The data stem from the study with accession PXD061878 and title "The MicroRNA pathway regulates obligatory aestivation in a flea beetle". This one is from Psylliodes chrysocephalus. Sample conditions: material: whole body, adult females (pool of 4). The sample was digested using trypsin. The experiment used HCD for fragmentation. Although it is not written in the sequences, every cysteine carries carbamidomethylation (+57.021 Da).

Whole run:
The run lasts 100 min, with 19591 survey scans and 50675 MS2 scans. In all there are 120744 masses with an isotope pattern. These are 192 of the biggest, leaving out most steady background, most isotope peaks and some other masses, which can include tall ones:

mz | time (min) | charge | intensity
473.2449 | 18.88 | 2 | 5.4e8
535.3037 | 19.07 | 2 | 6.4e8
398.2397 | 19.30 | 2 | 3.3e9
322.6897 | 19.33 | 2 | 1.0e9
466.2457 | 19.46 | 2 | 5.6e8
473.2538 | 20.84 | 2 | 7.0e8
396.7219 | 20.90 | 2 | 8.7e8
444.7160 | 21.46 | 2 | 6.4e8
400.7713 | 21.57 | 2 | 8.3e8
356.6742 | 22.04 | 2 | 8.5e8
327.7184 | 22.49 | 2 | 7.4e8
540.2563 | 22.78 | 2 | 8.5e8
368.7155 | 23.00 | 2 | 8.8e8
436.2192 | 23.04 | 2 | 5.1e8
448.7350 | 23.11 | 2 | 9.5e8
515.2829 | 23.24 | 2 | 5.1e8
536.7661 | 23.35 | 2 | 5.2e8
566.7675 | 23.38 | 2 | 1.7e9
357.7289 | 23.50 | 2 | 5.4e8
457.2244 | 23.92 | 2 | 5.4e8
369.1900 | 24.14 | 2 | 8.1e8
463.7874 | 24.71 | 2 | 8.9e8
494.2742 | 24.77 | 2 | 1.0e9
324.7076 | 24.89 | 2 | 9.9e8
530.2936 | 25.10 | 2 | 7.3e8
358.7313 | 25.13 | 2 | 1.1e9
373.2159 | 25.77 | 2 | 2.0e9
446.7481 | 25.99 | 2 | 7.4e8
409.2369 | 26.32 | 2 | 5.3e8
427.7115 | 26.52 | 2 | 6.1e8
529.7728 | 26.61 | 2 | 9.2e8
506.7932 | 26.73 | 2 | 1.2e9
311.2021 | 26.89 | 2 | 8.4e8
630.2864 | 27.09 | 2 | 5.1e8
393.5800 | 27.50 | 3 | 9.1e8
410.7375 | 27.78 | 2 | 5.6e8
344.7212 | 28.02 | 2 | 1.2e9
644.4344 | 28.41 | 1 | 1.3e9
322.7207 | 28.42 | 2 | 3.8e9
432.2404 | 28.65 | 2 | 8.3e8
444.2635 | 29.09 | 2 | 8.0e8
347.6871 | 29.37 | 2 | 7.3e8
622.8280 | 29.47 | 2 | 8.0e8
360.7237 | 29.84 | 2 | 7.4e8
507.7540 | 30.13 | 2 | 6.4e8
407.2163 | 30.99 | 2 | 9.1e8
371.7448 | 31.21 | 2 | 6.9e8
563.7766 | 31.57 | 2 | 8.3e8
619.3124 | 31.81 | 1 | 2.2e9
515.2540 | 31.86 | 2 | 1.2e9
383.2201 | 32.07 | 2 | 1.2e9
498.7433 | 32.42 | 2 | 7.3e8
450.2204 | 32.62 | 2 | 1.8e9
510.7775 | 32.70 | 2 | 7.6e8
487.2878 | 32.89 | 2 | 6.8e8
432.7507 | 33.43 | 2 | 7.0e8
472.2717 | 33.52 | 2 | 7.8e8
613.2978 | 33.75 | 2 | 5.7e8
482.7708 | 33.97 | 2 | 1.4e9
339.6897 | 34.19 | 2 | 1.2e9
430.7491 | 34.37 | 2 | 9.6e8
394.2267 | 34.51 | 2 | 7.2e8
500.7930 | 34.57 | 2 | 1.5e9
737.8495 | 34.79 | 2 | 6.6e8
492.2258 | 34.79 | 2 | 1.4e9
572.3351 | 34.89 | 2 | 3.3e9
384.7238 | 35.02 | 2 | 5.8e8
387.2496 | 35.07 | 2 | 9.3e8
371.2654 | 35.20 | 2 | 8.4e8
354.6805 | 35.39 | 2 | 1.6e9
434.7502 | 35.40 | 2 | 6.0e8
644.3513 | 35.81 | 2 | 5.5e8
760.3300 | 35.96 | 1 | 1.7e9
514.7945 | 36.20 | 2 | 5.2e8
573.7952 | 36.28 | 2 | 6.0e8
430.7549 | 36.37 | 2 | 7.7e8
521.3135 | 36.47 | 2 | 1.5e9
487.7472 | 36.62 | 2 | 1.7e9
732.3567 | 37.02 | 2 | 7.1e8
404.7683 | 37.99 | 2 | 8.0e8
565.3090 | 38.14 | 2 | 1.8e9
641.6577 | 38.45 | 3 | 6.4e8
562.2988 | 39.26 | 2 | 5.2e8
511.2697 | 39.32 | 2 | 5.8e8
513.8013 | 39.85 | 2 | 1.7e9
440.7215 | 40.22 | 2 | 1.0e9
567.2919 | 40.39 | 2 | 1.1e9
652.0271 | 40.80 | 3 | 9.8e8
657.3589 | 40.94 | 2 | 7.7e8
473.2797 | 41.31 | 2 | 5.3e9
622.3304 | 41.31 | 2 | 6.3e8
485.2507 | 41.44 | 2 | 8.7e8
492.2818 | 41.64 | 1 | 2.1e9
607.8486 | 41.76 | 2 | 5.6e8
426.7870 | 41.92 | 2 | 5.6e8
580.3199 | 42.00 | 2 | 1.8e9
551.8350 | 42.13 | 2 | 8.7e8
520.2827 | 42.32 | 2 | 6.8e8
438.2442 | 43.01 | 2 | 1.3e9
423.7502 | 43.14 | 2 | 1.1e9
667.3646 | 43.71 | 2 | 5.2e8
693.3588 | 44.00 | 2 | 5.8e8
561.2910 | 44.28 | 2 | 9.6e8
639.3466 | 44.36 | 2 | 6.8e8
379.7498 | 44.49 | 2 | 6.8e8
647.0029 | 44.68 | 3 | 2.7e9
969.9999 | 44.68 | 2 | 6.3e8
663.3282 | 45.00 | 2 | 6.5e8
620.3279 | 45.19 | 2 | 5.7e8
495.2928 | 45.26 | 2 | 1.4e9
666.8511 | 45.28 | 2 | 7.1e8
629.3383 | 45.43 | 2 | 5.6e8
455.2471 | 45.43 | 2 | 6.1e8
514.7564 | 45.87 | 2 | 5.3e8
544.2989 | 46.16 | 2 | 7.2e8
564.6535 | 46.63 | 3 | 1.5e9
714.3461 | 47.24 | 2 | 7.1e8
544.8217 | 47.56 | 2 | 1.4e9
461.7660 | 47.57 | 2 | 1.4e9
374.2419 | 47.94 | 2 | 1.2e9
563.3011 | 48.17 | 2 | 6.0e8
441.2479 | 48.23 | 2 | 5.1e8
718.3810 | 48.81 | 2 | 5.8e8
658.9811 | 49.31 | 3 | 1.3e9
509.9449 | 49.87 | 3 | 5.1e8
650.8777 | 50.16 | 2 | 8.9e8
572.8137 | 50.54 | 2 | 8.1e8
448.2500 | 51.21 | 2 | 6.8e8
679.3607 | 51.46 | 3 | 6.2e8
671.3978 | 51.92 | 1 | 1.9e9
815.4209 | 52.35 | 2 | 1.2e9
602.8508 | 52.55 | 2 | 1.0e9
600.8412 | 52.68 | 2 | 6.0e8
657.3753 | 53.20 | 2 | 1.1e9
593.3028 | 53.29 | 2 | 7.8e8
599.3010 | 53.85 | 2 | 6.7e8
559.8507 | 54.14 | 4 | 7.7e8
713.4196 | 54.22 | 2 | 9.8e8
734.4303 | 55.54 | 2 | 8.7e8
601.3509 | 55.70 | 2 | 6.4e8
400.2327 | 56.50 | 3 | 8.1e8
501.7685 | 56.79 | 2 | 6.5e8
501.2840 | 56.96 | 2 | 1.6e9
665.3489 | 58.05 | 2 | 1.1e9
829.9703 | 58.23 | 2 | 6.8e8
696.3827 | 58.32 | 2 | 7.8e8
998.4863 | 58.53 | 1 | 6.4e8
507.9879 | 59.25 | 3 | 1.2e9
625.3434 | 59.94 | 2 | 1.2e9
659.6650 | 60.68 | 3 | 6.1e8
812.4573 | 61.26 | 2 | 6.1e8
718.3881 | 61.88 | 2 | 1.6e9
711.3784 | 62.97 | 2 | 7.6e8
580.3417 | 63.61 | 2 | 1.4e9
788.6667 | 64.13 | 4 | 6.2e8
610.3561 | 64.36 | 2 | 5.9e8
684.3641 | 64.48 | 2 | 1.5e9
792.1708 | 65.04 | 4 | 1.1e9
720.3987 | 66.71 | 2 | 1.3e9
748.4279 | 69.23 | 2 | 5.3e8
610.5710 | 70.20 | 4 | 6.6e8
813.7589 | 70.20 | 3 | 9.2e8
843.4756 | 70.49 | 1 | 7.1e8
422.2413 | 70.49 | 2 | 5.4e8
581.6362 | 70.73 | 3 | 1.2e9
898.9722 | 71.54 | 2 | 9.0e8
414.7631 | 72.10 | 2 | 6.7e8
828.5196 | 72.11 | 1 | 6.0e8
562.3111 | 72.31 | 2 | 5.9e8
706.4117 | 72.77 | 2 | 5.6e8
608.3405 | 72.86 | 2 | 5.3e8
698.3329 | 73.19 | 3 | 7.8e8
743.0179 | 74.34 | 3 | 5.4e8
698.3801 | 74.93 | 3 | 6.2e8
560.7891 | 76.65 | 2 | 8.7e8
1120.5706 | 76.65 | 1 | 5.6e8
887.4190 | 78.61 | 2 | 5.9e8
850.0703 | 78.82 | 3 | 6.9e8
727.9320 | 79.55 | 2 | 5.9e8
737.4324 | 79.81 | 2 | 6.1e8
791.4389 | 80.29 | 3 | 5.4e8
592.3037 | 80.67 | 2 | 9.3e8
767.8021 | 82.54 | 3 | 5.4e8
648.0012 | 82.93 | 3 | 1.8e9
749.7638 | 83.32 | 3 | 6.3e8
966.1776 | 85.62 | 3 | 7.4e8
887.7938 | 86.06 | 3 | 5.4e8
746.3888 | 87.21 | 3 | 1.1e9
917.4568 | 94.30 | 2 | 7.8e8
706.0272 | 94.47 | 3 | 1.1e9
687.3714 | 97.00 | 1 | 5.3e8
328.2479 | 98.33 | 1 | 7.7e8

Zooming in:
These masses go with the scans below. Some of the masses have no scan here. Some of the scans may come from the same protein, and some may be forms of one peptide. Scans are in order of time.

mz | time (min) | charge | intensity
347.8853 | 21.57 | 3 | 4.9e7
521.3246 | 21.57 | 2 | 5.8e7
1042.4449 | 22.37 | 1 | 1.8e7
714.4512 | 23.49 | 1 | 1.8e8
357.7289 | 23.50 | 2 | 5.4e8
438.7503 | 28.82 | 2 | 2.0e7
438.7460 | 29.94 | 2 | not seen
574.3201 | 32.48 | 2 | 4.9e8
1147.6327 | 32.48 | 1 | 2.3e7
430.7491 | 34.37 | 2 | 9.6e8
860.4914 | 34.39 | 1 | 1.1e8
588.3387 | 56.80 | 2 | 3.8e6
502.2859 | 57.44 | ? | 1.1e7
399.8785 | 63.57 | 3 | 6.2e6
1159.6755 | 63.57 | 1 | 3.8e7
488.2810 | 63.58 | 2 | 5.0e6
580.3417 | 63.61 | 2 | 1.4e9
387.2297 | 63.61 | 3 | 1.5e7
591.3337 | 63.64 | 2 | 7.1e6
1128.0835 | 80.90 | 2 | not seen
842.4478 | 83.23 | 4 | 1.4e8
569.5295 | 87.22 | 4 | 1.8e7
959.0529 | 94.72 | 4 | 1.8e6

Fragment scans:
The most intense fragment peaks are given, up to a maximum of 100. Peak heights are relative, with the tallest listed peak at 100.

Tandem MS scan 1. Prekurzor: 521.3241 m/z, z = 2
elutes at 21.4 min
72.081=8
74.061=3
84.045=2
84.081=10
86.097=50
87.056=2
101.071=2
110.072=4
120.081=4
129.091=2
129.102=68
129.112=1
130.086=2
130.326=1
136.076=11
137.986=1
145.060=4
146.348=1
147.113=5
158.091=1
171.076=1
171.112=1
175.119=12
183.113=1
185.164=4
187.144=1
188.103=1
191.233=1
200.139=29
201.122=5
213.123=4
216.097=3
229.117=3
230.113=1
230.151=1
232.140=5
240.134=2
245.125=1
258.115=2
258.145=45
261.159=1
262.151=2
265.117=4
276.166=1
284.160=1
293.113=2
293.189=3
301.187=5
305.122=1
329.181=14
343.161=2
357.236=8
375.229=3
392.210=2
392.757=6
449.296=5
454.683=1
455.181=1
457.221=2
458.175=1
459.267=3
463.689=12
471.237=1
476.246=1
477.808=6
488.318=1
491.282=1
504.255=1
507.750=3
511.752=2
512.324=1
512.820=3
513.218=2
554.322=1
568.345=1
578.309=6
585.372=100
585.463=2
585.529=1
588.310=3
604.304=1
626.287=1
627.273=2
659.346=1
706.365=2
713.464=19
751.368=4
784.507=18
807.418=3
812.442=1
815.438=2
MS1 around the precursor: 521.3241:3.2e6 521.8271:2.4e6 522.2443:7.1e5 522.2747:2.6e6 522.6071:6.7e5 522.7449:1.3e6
Likeliest peptide: SGLAKPLLSR (0.99)
Peak assignments: 175.12 = y1; 262.15 = y2; 488.32 = y4; 585.37 = y5; 293.19 = y5++; 713.46 = y6; 357.24 = y6++; 784.51 = y7; 392.76 = y7++; 449.30 = y8++; 477.81 = y9++; 145.06 = b2; 258.15 = b3; 329.18 = b4; 554.32 = b6; 158.09 = y1-NH3; 245.13 = y2-NH3; 568.35 = y5-NH3; 240.13 = b3-H2O; 230.15 = a3; 301.19 = a4; 512.32 = precursor-H2O++; 171.11 = internal GL; 183.11 = internal LS-H2O; 200.14 = internal AK; 201.12 = internal LS; 84.08 = Imm-K-NH3; 86.10 = Imm-L/I; 129.11 = Imm-R
Probable second peptide in the scan: LDNLEVQGR, charge 2, m/z 522.28; its peaks: 229.12 = b2; 232.14 = y2; 343.16 = b3; 459.27 = y4; 588.31 = y5; 815.44 = y7

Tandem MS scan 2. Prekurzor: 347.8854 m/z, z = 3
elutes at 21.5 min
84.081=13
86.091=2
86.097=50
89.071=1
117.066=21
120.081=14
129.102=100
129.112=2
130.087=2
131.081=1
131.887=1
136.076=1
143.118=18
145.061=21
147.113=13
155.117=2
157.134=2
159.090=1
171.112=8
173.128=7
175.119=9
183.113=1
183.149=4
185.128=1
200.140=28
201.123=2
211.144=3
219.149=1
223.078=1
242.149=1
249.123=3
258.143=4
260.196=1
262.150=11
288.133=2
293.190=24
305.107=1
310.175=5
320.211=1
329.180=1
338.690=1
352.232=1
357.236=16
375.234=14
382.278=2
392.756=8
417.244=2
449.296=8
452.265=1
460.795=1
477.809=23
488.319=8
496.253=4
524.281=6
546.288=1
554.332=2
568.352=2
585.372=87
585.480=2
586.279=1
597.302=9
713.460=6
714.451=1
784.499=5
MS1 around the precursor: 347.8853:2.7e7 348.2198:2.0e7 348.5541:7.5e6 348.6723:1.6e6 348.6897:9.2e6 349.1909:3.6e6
The same neutral mass as scan 1, at another charge and at about the same time. The peaks in common include scan 1's y5, y5++, y6, y6++, y7, y7++, y8++ and y9++.
Likeliest peptide: SGLAKPLLSR (0.99)
Peak assignments: 175.12 = y1; 262.15 = y2; 375.23 = y3; 488.32 = y4; 585.37 = y5; 293.19 = y5++; 713.46 = y6; 357.24 = y6++; 784.50 = y7; 392.76 = y7++; 449.30 = y8++; 477.81 = y9++; 145.06 = b2; 258.14 = b3; 329.18 = b4; 554.33 = b6; 117.07 = a2; 143.12 = internal GL-CO; 157.13 = internal LA-CO; 171.11 = internal GL; 173.13 = internal LS-CO; 183.11 = internal LS-H2O; 183.15 = internal PL-CO; 185.13 = internal LA; 200.14 = internal AK; 201.12 = internal LS; 211.14 = internal PL; 242.15 = internal GLA; 84.08 = Imm-K-NH3; 86.10 = Imm-L/I; 129.11 = Imm-R

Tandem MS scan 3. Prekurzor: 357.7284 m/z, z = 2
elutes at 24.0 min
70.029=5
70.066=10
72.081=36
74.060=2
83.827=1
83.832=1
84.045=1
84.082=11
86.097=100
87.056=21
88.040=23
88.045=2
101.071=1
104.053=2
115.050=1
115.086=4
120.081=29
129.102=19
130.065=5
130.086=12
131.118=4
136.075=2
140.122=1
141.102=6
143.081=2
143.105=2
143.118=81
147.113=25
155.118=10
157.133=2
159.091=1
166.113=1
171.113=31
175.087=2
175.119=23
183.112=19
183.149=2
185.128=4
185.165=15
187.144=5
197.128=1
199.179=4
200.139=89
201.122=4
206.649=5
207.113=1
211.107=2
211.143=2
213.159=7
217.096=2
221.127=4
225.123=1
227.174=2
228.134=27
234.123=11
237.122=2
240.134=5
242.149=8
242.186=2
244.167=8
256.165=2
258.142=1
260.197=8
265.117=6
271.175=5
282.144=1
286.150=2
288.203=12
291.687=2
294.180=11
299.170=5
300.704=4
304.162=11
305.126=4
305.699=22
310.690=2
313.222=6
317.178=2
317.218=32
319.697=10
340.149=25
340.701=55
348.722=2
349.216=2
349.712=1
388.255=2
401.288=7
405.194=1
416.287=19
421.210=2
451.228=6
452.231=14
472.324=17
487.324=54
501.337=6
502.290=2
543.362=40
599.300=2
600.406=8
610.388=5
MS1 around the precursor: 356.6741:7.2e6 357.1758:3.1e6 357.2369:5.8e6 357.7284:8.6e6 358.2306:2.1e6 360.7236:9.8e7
Likeliest peptide: NLAVGLK (0.99)
Peak assignments: 147.11 = y1; 260.20 = y2; 317.22 = y3; 416.29 = y4; 487.32 = y5; 244.17 = y5++; 600.41 = y6; 300.70 = y6++; 228.13 = b2; 299.17 = b3; 129.10 = y1-H2O; 130.09 = y1-NH3; 242.19 = y2-H2O; 211.11 = b2-NH3; 282.14 = b3-NH3; 87.06 = a1; 200.14 = a2; 271.18 = a3; 348.72 = precursor-H2O++; 349.22 = precursor-NH3++; 143.12 = internal AV-CO; 157.13 = internal LA-CO; 171.11 = internal AV; 185.13 = internal LA; 72.08 = Imm-V; 84.08 = Imm-K-NH3; 86.10 = Imm-L/I

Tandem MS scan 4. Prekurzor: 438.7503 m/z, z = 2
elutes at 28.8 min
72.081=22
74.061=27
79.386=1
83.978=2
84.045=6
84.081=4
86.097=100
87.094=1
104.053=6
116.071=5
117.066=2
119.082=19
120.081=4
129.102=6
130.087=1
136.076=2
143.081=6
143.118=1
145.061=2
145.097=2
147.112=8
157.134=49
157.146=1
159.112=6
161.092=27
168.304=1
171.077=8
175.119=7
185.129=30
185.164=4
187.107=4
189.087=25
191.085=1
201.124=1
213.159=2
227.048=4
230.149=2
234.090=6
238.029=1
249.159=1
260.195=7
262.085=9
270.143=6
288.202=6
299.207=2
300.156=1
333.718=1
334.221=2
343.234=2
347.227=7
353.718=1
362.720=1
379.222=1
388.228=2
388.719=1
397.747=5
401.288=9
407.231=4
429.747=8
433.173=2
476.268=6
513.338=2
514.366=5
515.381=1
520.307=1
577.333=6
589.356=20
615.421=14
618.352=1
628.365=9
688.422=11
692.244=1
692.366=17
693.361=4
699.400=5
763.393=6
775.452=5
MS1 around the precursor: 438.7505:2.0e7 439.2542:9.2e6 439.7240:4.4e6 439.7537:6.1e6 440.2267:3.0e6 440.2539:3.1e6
Likeliest peptide: LADGLM[Oxidation]LK (0.90)
Peak assignments: 147.11 = y1; 260.20 = y2; 407.23 = y3; 520.31 = y4; 577.33 = y5; 692.37 = y6; 763.39 = y7; 185.13 = b2; 300.16 = b3; 129.10 = y1-H2O; 130.09 = y1-NH3; 343.23 = y3-CH4SO; 513.34 = y5-CH4SO; 628.37 = y6-CH4SO; 699.40 = y7-CH4SO; 157.13 = a2; 429.75 = precursor-H2O++; 433.17 = internal DGLM[Oxidation]; 84.08 = Imm-K-NH3; 86.10 = Imm-L/I; 104.05 = Imm-M
Probable second peptide in the scan: TSVLESLK, charge 2, m/z 438.76; its peaks: 189.09 = b2; 347.23 = y3; 476.27 = y4; 589.36 = y5; 688.42 = y6; 775.45 = y7

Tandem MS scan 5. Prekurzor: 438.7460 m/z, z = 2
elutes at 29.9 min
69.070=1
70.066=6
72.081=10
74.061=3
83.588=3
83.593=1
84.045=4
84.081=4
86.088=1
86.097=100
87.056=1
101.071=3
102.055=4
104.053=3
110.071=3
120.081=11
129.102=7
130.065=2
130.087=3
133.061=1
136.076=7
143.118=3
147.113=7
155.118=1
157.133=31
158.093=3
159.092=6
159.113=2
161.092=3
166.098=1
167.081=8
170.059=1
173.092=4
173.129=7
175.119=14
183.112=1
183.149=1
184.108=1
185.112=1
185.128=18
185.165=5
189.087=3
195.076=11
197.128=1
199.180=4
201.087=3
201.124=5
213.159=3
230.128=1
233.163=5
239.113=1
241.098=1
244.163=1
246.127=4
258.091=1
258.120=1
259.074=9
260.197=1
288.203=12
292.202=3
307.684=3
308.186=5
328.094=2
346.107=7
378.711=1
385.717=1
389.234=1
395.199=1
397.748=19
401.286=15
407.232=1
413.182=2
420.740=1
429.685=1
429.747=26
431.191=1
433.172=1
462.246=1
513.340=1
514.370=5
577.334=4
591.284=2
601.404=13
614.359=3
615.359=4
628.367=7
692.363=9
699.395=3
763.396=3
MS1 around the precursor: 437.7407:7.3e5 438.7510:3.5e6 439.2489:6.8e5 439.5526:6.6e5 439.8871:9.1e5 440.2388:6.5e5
Same precursor as scan 4. The peaks in common include that scan's b2, y1, y2, y3, y5, y6 and y7.
Likeliest peptide: LADGLM[Oxidation]LK (0.99)
Peak assignments: 147.11 = y1; 260.20 = y2; 407.23 = y3; 577.33 = y5; 692.36 = y6; 763.40 = y7; 185.13 = b2; 129.10 = y1-H2O; 130.09 = y1-NH3; 513.34 = y5-CH4SO; 628.37 = y6-CH4SO; 157.13 = a2; 429.75 = precursor-H2O++; 433.17 = internal DGLM[Oxidation]; 84.08 = Imm-K-NH3; 86.10 = Imm-L/I; 104.05 = Imm-M

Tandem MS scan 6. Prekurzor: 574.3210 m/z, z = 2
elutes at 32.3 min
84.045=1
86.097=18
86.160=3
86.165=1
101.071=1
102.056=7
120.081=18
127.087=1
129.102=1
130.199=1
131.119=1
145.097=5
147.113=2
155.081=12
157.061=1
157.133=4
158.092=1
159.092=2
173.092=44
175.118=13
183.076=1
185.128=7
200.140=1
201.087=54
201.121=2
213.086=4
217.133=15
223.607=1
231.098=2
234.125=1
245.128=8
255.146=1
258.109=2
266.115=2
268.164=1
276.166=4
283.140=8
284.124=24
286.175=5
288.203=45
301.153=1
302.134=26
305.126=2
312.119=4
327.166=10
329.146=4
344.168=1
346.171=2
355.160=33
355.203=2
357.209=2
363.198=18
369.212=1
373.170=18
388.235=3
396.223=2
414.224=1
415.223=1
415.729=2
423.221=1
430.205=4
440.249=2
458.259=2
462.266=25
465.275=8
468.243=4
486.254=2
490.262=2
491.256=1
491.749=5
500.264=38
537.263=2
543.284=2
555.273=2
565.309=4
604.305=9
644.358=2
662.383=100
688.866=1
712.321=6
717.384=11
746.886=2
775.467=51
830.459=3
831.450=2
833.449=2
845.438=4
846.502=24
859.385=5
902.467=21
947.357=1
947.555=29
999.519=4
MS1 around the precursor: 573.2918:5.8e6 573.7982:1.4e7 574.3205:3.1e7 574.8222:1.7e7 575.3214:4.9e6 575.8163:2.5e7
Likeliest peptide: AETAISLVSTR (0.99)
Peak assignments: 175.12 = y1; 276.17 = y2; 363.20 = y3; 462.27 = y4; 662.38 = y6; 775.47 = y7; 388.24 = y7++; 846.50 = y8; 947.56 = y9; 201.09 = b2; 302.13 = b3; 373.17 = b4; 486.25 = b5; 158.09 = y1-NH3; 346.17 = y3-NH3; 465.28 = y9-H2O++; 183.08 = b2-H2O; 284.12 = b3-H2O; 355.16 = b4-H2O; 468.24 = b5-H2O; 555.27 = b6-H2O; 173.09 = a2; 458.26 = a5; 565.31 = precursor-H2O++; 157.13 = internal AI-CO; 185.13 = internal AI; 201.12 = internal IS; 213.09 = internal ET-H2O; 231.10 = internal ET; 268.16 = internal TAI-H2O; 286.18 = internal TAI; 84.05 = Imm-E-H2O; 86.10 = Imm-L/I; 102.06 = Imm-E
Probable second peptide in the scan: FPGQLNSDLR, charge 2, m/z 573.80; its peaks: 245.13 = b2; 288.20 = y2; 430.21 = b4; 490.26 = y4; 604.31 = y5; 717.38 = y6; 902.47 = y8; 999.52 = y9

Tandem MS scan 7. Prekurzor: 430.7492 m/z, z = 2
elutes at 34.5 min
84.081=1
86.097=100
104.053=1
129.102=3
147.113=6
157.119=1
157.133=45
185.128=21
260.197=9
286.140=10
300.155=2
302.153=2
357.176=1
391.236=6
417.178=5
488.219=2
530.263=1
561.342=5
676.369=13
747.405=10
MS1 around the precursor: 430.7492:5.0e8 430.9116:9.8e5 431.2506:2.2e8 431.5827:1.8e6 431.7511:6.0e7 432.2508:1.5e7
Compared with scan 5, this peptide measures about 15.99 Da lighter. Recurring here: that scan's b2, y1 and y2. Shifted by that mass: scan 5's y3 to 391.24, y5 to 561.34, y6 to 676.37, y7 to 747.41.
Likeliest peptide: LADGLMLK (0.99)
Peak assignments: 147.11 = y1; 260.20 = y2; 391.24 = y3; 561.34 = y5; 676.37 = y6; 747.41 = y7; 185.13 = b2; 300.16 = b3; 357.18 = b4; 129.10 = y1-H2O; 157.13 = a2; 286.14 = internal DGL; 302.15 = internal GLM; 417.18 = internal DGLM; 84.08 = Imm-K-NH3; 86.10 = Imm-L/I; 104.05 = Imm-M

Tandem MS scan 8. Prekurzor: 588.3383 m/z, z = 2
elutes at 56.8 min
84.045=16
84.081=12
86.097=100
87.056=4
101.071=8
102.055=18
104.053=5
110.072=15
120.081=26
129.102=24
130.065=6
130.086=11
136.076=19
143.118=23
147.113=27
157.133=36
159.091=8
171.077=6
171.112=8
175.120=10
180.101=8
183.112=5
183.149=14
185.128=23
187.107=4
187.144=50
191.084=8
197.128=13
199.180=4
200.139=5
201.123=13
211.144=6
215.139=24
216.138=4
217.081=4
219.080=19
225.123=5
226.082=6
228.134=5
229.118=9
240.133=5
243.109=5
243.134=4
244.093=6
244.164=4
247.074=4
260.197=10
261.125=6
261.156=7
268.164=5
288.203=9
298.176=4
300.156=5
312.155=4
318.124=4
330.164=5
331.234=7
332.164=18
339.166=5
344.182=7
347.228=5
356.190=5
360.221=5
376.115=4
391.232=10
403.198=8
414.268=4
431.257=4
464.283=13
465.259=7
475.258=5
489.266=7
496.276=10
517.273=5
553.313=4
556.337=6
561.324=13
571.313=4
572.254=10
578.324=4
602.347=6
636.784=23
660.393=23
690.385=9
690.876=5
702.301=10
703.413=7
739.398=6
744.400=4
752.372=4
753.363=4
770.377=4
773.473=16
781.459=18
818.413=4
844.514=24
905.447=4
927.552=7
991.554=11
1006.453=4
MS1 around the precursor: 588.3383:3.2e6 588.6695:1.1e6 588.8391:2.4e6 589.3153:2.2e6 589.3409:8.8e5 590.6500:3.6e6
Likeliest peptide: ALM[Oxidation]ALVTEALK (0.99)
Peak assignments: 147.11 = y1; 260.20 = y2; 331.23 = y3; 561.32 = y5; 660.39 = y6; 773.47 = y7; 844.51 = y8; 991.55 = y9; 496.28 = y9++; 185.13 = b2; 332.16 = b3; 403.20 = b4; 129.10 = y1-H2O; 130.09 = y1-NH3; 927.55 = y9-CH4SO; 268.16 = b3-CH4SO; 157.13 = a2; 556.34 = precursor-CH4SO++; 312.16 = internal VTE-H2O; 330.16 = internal VTE; 84.05 = Imm-E-H2O; 84.08 = Imm-K-NH3; 86.10 = Imm-L/I; 102.06 = Imm-E; 104.05 = Imm-M

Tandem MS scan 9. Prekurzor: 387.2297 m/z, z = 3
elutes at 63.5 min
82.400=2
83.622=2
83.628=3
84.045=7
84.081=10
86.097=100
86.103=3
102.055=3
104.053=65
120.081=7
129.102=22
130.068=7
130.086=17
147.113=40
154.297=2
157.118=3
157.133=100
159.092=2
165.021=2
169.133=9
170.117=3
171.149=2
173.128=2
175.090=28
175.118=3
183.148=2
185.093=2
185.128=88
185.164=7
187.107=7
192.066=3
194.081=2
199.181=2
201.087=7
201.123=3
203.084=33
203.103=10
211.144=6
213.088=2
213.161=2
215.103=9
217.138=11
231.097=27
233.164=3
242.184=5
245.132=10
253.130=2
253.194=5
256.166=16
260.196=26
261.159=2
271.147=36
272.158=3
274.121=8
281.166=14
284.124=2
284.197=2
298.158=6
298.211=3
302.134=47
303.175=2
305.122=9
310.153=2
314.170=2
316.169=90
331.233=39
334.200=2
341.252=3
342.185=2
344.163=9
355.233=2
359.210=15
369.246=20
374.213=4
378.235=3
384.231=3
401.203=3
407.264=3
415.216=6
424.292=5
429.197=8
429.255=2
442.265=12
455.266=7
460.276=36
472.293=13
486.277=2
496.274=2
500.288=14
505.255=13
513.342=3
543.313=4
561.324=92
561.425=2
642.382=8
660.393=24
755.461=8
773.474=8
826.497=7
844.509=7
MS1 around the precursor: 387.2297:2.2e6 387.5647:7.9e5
Against scan 8, the neutral mass is about 15.99 Da lighter. The peaks in common include scan 8's b2, y1, y2, y3, y5, y6, y7 and y8. Moved by the same mass: that scan's b3 to 316.17.
Likeliest peptide: ALMALVTEALK (0.99)
Peak assignments: 147.11 = y1; 260.20 = y2; 331.23 = y3; 460.28 = y4; 561.32 = y5; 281.17 = y5++; 660.39 = y6; 773.47 = y7; 844.51 = y8; 185.13 = b2; 316.17 = b3; 500.29 = b5; 129.10 = y1-H2O; 130.09 = y1-NH3; 242.18 = y2-H2O; 442.27 = y4-H2O; 543.31 = y5-H2O; 272.16 = y5-H2O++; 642.38 = y6-H2O; 755.46 = y7-H2O; 378.24 = y7-H2O++; 826.50 = y8-H2O; 298.16 = b3-H2O; 157.13 = a2; 472.29 = a5; 173.13 = internal VT-CO; 175.09 = internal MA-CO; 185.16 = internal LV-CO; 201.09 = internal EA; 201.12 = internal VT; 203.08 = internal MA; 203.10 = internal TE-CO; 213.09 = internal TE-H2O; 213.16 = internal LV; 217.14 = internal LM-CO; 231.10 = internal TE; 245.13 = internal LM; 284.12 = internal TEA-H2O; 284.20 = internal ALV; 302.13 = internal TEA; 401.20 = internal VTEA; 415.22 = internal TEAL; 429.26 = internal LMAL; 84.05 = Imm-E-H2O; 84.08 = Imm-K-NH3; 86.10 = Imm-L/I; 102.06 = Imm-E; 104.05 = Imm-M
Probable second peptide in the scan: DVVDIIMAQR, charge 3, m/z 387.21; its peaks: 175.12 = y1; 215.10 = b2; 303.18 = y2; 314.17 = b3; 374.21 = y3; 429.20 = b4; 505.26 = y4

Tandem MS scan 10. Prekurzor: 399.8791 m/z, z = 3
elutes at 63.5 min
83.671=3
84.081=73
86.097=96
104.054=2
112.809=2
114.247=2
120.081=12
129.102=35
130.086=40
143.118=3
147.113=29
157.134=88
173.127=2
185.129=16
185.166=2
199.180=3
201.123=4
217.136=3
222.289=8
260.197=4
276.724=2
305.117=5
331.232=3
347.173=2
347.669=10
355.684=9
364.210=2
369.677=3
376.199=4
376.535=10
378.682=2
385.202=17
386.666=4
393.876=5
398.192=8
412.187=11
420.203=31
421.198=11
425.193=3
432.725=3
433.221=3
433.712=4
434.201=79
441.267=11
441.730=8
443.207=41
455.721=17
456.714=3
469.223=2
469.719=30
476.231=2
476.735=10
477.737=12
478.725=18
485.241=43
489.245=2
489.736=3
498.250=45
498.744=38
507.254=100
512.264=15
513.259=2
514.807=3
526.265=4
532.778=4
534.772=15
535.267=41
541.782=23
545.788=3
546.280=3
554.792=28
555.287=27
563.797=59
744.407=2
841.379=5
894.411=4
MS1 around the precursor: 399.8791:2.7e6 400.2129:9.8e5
Compared with scan 9, the neutral mass is about 37.95 Da heavier. Shared peaks include scan 9's b2, y1, y2 and y3.
Likeliest peptide: ALMALVTEALK + a calcium ion in place of two protons (+37.947 Da) (site open) (0.90)
Peak assignments: 147.11 = y1; 260.20 = y2; 331.23 = y3; 441.73 = y8++; 507.25 = y9++; 563.80 = y10++; 376.20 = y10+++; 185.13 = b2; 129.10 = y1-H2O; 130.09 = y1-NH3; 432.73 = y8-H2O++; 433.22 = y8-NH3++; 498.25 = y9-H2O++; 498.74 = y9-NH3++; 554.79 = y10-H2O++; 555.29 = y10-NH3++; 157.13 = a2; 393.88 = precursor-H2O+++; 173.13 = internal VT-CO; 201.12 = internal VT; 84.08 = Imm-K-NH3; 86.10 = Imm-L/I; 104.05 = Imm-M

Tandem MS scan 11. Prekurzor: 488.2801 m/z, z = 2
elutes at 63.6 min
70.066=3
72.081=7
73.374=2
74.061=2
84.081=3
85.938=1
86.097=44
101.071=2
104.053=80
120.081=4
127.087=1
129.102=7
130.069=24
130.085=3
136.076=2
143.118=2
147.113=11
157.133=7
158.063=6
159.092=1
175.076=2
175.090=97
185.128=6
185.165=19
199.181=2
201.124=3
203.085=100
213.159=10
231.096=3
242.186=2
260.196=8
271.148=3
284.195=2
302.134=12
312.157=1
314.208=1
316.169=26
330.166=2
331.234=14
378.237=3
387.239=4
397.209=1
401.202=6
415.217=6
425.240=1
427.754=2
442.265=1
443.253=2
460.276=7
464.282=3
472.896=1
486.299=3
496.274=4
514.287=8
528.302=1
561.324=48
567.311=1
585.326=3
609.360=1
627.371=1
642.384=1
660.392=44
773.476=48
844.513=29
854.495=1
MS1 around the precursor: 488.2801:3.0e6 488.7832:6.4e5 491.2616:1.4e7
Relative to scan 9, this peptide measures about 184.12 Da lighter. The two peak together, so the shorter may have broken off the longer in the ion source. The peaks in common include that scan's y1, y2, y3, y4, y5, y6, y7 and y8. Moved by the same mass: that scan's b5 to 316.17 (b3 here).
Likeliest peptide: MALVTEALK (0.99)
Peak assignments: 147.11 = y1; 260.20 = y2; 331.23 = y3; 460.28 = y4; 561.32 = y5; 660.39 = y6; 773.48 = y7; 387.24 = y7++; 844.51 = y8; 203.09 = b2; 316.17 = b3; 129.10 = y1-H2O; 130.09 = y1-NH3; 242.19 = y2-H2O; 314.21 = y3-NH3; 442.27 = y4-H2O; 443.25 = y4-NH3; 642.38 = y6-H2O; 378.24 = y7-H2O++; 175.09 = a2; 157.13 = internal AL-CO; 185.13 = internal AL; 185.17 = internal LV-CO; 201.12 = internal VT; 213.16 = internal LV; 231.10 = internal TE; 284.20 = internal ALV; 302.13 = internal TEA; 312.16 = internal VTE-H2O; 330.17 = internal VTE; 401.20 = internal VTEA; 415.22 = internal TEAL; 72.08 = Imm-V; 74.06 = Imm-T; 84.08 = Imm-K-NH3; 86.10 = Imm-L/I; 104.05 = Imm-M

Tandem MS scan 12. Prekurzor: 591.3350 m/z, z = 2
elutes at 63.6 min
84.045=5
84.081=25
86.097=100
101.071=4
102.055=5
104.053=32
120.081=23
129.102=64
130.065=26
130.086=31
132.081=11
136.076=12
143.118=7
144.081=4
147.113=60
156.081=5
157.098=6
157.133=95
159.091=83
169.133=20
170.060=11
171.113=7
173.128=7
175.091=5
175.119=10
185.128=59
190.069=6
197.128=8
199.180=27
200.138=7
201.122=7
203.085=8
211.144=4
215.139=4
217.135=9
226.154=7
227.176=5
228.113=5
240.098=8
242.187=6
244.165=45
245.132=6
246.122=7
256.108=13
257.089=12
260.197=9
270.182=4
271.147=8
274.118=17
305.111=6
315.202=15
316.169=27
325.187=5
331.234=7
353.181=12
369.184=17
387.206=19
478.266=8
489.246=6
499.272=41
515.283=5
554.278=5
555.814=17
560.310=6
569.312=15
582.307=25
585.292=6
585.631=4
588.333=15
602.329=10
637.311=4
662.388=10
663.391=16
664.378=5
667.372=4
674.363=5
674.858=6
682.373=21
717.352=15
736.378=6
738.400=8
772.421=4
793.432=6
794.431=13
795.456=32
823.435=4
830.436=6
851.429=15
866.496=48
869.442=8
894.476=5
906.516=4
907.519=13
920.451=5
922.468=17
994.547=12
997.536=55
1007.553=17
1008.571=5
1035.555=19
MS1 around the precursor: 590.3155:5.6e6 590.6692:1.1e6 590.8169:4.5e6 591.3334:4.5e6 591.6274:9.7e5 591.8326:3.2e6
Compared with scan 9, this peptide measures about 21.99 Da heavier. Recurring here: that scan's b2, b3, y1, y2 and y3. Shifted by that mass: scan 9's y6 to 682.37, y7 to 795.46, y8 to 866.50.
Likeliest peptide: ALMALVTEALK with a sodium ion in place of a proton (+21.982 Da); the site is not settled (0.90)
Peak assignments: 147.11 = y1; 260.20 = y2; 331.23 = y3; 682.37 = y6; 795.46 = y7; 866.50 = y8; 997.54 = y9; 499.27 = y9++; 555.81 = y10++; 185.13 = b2; 316.17 = b3; 387.21 = b4; 851.43 = b8; 922.47 = b9; 1035.56 = b10; 129.10 = y1-H2O; 130.09 = y1-NH3; 242.19 = y2-H2O; 157.13 = a2; 823.44 = a8; 894.48 = a9; 1007.55 = a10; 173.13 = internal VT-CO; 175.09 = internal MA-CO; 201.12 = internal VT; 203.09 = internal MA; 217.14 = internal LM-CO; 245.13 = internal LM; 84.08 = Imm-K-NH3; 86.10 = Imm-L/I; 104.05 = Imm-M

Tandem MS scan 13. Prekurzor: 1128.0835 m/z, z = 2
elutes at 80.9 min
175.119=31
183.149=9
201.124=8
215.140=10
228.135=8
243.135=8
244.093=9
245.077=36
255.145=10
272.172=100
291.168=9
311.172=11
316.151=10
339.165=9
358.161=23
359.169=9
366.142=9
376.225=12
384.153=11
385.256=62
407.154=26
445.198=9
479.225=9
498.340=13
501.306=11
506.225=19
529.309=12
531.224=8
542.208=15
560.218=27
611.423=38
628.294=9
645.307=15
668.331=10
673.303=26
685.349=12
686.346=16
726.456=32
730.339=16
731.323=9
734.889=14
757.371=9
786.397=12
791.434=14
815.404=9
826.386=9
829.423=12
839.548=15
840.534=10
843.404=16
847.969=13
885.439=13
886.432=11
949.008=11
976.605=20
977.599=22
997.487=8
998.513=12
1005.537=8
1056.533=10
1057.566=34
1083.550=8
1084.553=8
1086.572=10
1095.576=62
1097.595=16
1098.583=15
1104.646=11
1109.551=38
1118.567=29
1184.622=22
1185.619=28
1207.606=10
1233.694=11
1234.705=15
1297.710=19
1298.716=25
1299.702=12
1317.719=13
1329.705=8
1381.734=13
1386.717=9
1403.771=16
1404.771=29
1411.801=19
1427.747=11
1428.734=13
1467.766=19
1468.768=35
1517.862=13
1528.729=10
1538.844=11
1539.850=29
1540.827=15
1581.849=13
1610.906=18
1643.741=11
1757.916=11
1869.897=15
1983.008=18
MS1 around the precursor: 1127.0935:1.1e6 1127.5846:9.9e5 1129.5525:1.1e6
Likeliest peptide: DEISDLLSM[Oxidation]EQHIDLIIPR isolated at M+2 (0.95)
Peak assignments: 175.12 = y1; 272.17 = y2; 385.26 = y3; 498.34 = y4; 611.42 = y5; 726.46 = y6; 1104.65 = y9; 1233.69 = y10; 1467.77 = y12; 245.08 = b2; 358.16 = b3; 445.20 = b4; 560.22 = b5; 673.30 = b6; 786.40 = b7; 255.15 = y2-NH3; 1403.77 = y12-CH4SO; 542.21 = b5-H2O; 645.31 = a6; 1118.57 = precursor-NH3++; 316.15 = internal ISD; 1234.71 = y10 iso1; 1404.77 = y12-CH4SO iso1; 1468.77 = y12 iso1

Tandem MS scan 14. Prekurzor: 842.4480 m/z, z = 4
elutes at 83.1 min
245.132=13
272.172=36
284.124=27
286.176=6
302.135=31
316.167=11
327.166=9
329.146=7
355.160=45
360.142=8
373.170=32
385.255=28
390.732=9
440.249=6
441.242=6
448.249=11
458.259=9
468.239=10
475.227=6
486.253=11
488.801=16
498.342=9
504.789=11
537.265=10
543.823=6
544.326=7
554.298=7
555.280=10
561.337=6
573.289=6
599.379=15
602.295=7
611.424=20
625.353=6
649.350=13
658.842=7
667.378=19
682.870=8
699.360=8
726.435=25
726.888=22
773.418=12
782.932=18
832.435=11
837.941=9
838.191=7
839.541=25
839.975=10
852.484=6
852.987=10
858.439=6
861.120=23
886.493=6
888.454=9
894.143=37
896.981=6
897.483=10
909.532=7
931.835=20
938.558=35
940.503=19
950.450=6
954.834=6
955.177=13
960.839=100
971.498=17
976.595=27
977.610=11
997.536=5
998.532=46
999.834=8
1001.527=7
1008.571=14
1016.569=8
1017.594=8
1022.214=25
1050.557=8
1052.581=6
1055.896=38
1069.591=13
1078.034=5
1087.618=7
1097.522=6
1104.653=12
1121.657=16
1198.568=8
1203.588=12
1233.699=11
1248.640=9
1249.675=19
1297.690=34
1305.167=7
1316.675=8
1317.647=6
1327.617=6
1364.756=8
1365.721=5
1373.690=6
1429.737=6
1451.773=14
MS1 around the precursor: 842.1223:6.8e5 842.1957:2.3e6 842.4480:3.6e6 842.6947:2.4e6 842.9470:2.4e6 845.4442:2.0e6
Likeliest peptide: AETAISLVSTRDEISDLLSMEQHIDLIIPR isolated at M+1 (0.99)
Peak assignments: 272.17 = y2; 385.26 = y3; 498.34 = y4; 611.42 = y5; 839.54 = y7; 976.60 = y8; 488.80 = y8++; 1104.65 = y9; 1233.70 = y10; 1364.76 = y11; 682.87 = y11++; 1451.77 = y12; 782.93 = y13++; 896.98 = y15++; 940.50 = y16++; 861.12 = y22+++; 894.14 = y23+++; 931.84 = y24+++; 960.84 = y25+++; 998.53 = y26+++; 1022.21 = y27+++; 1055.90 = y28+++; 302.14 = b3; 373.17 = b4; 486.25 = b5; 573.29 = b6; 1373.69 = b13; 1001.53 = b19++; 1087.62 = y9-NH3; 543.82 = y9-H2O++; 544.33 = y9-NH3++; 284.12 = b3-H2O; 355.16 = b4-H2O; 468.24 = b5-H2O; 555.28 = b6-H2O; 458.26 = a5; 837.94 = precursor-NH3++++; 286.18 = internal TAI; 838.19 = precursor-NH3++++ iso1; 897.48 = y15++ iso1

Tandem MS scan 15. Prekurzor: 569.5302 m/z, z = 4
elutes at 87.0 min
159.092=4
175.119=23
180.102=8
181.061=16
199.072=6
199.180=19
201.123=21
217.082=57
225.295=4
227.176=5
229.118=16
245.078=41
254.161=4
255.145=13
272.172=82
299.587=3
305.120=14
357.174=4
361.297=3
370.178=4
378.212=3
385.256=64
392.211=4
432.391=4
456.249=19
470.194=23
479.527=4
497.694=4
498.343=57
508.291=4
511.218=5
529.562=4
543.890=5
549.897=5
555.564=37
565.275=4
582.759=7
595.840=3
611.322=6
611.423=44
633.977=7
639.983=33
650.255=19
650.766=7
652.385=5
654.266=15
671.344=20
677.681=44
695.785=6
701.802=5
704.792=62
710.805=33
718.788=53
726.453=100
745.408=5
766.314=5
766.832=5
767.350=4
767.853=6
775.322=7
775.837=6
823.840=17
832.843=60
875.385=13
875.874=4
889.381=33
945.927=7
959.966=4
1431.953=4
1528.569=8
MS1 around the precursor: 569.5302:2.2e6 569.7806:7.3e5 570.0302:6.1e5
Likeliest peptide: DEISDLLSMEQHIDLIIPR plus a calcium ion in place of two protons (+37.947 Da), site not determined (0.90)
Peak assignments: 175.12 = y1; 272.17 = y2; 385.26 = y3; 498.34 = y4; 611.42 = y5; 726.45 = y6; 639.98 = y16+++; 677.68 = y17+++; 245.08 = b2; 718.79 = b12++; 775.32 = b13++; 832.84 = b14++; 889.38 = b15++; 945.93 = b16++; 254.16 = y2-H2O; 255.15 = y2-NH3; 823.84 = b14-H2O++; 217.08 = a2; 565.28 = precursor-NH3++++; 199.18 = internal LL-CO; 201.12 = internal IS; 227.18 = internal LL; 229.12 = internal ID

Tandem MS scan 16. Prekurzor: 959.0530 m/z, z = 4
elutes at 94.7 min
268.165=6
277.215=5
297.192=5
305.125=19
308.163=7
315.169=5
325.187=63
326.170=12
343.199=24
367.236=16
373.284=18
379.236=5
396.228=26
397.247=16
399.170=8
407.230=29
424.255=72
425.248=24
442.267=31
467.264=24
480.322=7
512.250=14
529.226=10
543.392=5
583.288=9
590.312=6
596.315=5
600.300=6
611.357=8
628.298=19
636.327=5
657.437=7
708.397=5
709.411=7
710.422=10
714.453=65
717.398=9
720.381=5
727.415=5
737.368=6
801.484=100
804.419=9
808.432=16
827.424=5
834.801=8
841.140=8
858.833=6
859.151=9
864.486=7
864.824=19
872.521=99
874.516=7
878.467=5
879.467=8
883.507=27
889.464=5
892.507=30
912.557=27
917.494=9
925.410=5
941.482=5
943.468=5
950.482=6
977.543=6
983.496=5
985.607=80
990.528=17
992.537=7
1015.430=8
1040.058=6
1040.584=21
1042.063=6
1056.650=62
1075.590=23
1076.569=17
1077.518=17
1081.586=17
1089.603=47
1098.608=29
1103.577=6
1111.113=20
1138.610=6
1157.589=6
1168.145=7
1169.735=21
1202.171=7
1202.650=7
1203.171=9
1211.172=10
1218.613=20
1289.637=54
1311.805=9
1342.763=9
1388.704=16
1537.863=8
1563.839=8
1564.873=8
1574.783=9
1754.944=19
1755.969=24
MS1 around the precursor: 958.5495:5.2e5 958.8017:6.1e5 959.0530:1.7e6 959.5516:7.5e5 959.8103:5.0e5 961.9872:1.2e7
Likeliest peptide: QITVPIGVLMVIFESRPDSLPQVAALAIASGNGLLLK isolated at M+2 (0.90)
Peak assignments: 373.28 = y3; 543.39 = y5; 657.44 = y6; 714.45 = y7; 801.48 = y8; 872.52 = y9; 985.61 = y10; 1056.65 = y11; 1169.74 = y12; 1311.81 = y14; 343.20 = b3; 442.27 = b4; 709.41 = b7; 892.51 = b16++; 1042.06 = b19++; 1098.61 = b20++; 1211.17 = b22++; 325.19 = b3-H2O; 326.17 = b3-NH3; 424.26 = b4-H2O; 425.25 = b4-NH3; 883.51 = b16-H2O++; 1089.60 = b20-H2O++; 1138.61 = b21-NH3++; 1202.17 = b22-H2O++; 1202.65 = b22-NH3++; 268.17 = internal PIG; 367.24 = internal VPIG; 396.23 = internal PQVA; 467.26 = internal PQVAA; 480.32 = internal PIGVL; 611.36 = internal PIGVLM

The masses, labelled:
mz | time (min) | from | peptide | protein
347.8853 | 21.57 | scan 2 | SGLAKPLLSR | Uncharacterized protein (A0A9P0CKB1)
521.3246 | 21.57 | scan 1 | SGLAKPLLSR | Uncharacterized protein (A0A9P0CKB1)
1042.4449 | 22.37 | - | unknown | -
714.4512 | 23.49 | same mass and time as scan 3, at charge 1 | NLAVGLK | Uncharacterized protein (A0A9P0CKB1)
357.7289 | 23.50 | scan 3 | NLAVGLK | Uncharacterized protein (A0A9P0CKB1)
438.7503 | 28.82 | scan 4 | LADGLM[Oxidation]LK | Uncharacterized protein (A0A9P0CKB1)
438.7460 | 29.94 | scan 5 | LADGLM[Oxidation]LK | Uncharacterized protein (A0A9P0CKB1)
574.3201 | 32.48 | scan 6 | AETAISLVSTR | Uncharacterized protein (A0A9P0CKB1)
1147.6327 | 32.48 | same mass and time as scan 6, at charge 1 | AETAISLVSTR | Uncharacterized protein (A0A9P0CKB1)
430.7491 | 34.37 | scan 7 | LADGLMLK | Uncharacterized protein (A0A9P0CKB1)
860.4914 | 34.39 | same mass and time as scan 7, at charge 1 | LADGLMLK | Uncharacterized protein (A0A9P0CKB1)
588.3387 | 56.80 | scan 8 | ALM[Oxidation]ALVTEALK | Uncharacterized protein (A0A9P0CKB1)
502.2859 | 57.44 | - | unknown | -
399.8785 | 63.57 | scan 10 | ALMALVTEALK with a calcium ion in place of two protons (+37.947 Da); the site is not settled | Uncharacterized protein (A0A9P0CKB1)
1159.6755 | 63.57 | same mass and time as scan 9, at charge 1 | ALMALVTEALK | Uncharacterized protein (A0A9P0CKB1)
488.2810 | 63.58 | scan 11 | MALVTEALK | Uncharacterized protein (A0A9P0CKB1)
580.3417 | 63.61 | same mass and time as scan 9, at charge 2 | ALMALVTEALK | Uncharacterized protein (A0A9P0CKB1)
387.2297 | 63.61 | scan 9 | ALMALVTEALK | Uncharacterized protein (A0A9P0CKB1)
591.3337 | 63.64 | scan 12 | ALMALVTEALK with a sodium ion in place of a proton (+21.982 Da); the site is not settled | Uncharacterized protein (A0A9P0CKB1)
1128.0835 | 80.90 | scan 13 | DEISDLLSM[Oxidation]EQHIDLIIPR isolated at M+2 | Uncharacterized protein (A0A9P0CKB1)
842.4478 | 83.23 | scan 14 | AETAISLVSTRDEISDLLSMEQHIDLIIPR isolated at M+1 | Uncharacterized protein (A0A9P0CKB1)
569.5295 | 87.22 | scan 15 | DEISDLLSMEQHIDLIIPR with a calcium ion in place of two protons (+37.947 Da) (unlocalised) | Uncharacterized protein (A0A9P0CKB1)
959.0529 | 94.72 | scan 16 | QITVPIGVLMVIFESRPDSLPQVAALAIASGNGLLLK isolated at M+2 | Uncharacterized protein (A0A9P0CKB1)

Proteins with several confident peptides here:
- Scans 1, 2, 3, 4, 5, 6, 7, 8, 9, 10, 11, 12, 13, 14, 15 and 16: 9 peptides of Uncharacterized protein (PSYICH_LOCUS665, A0A9P0CKB1). These scans cover residues 409-418, 428-434, 453-497, 508-518 and 522-551 of its 661 residues.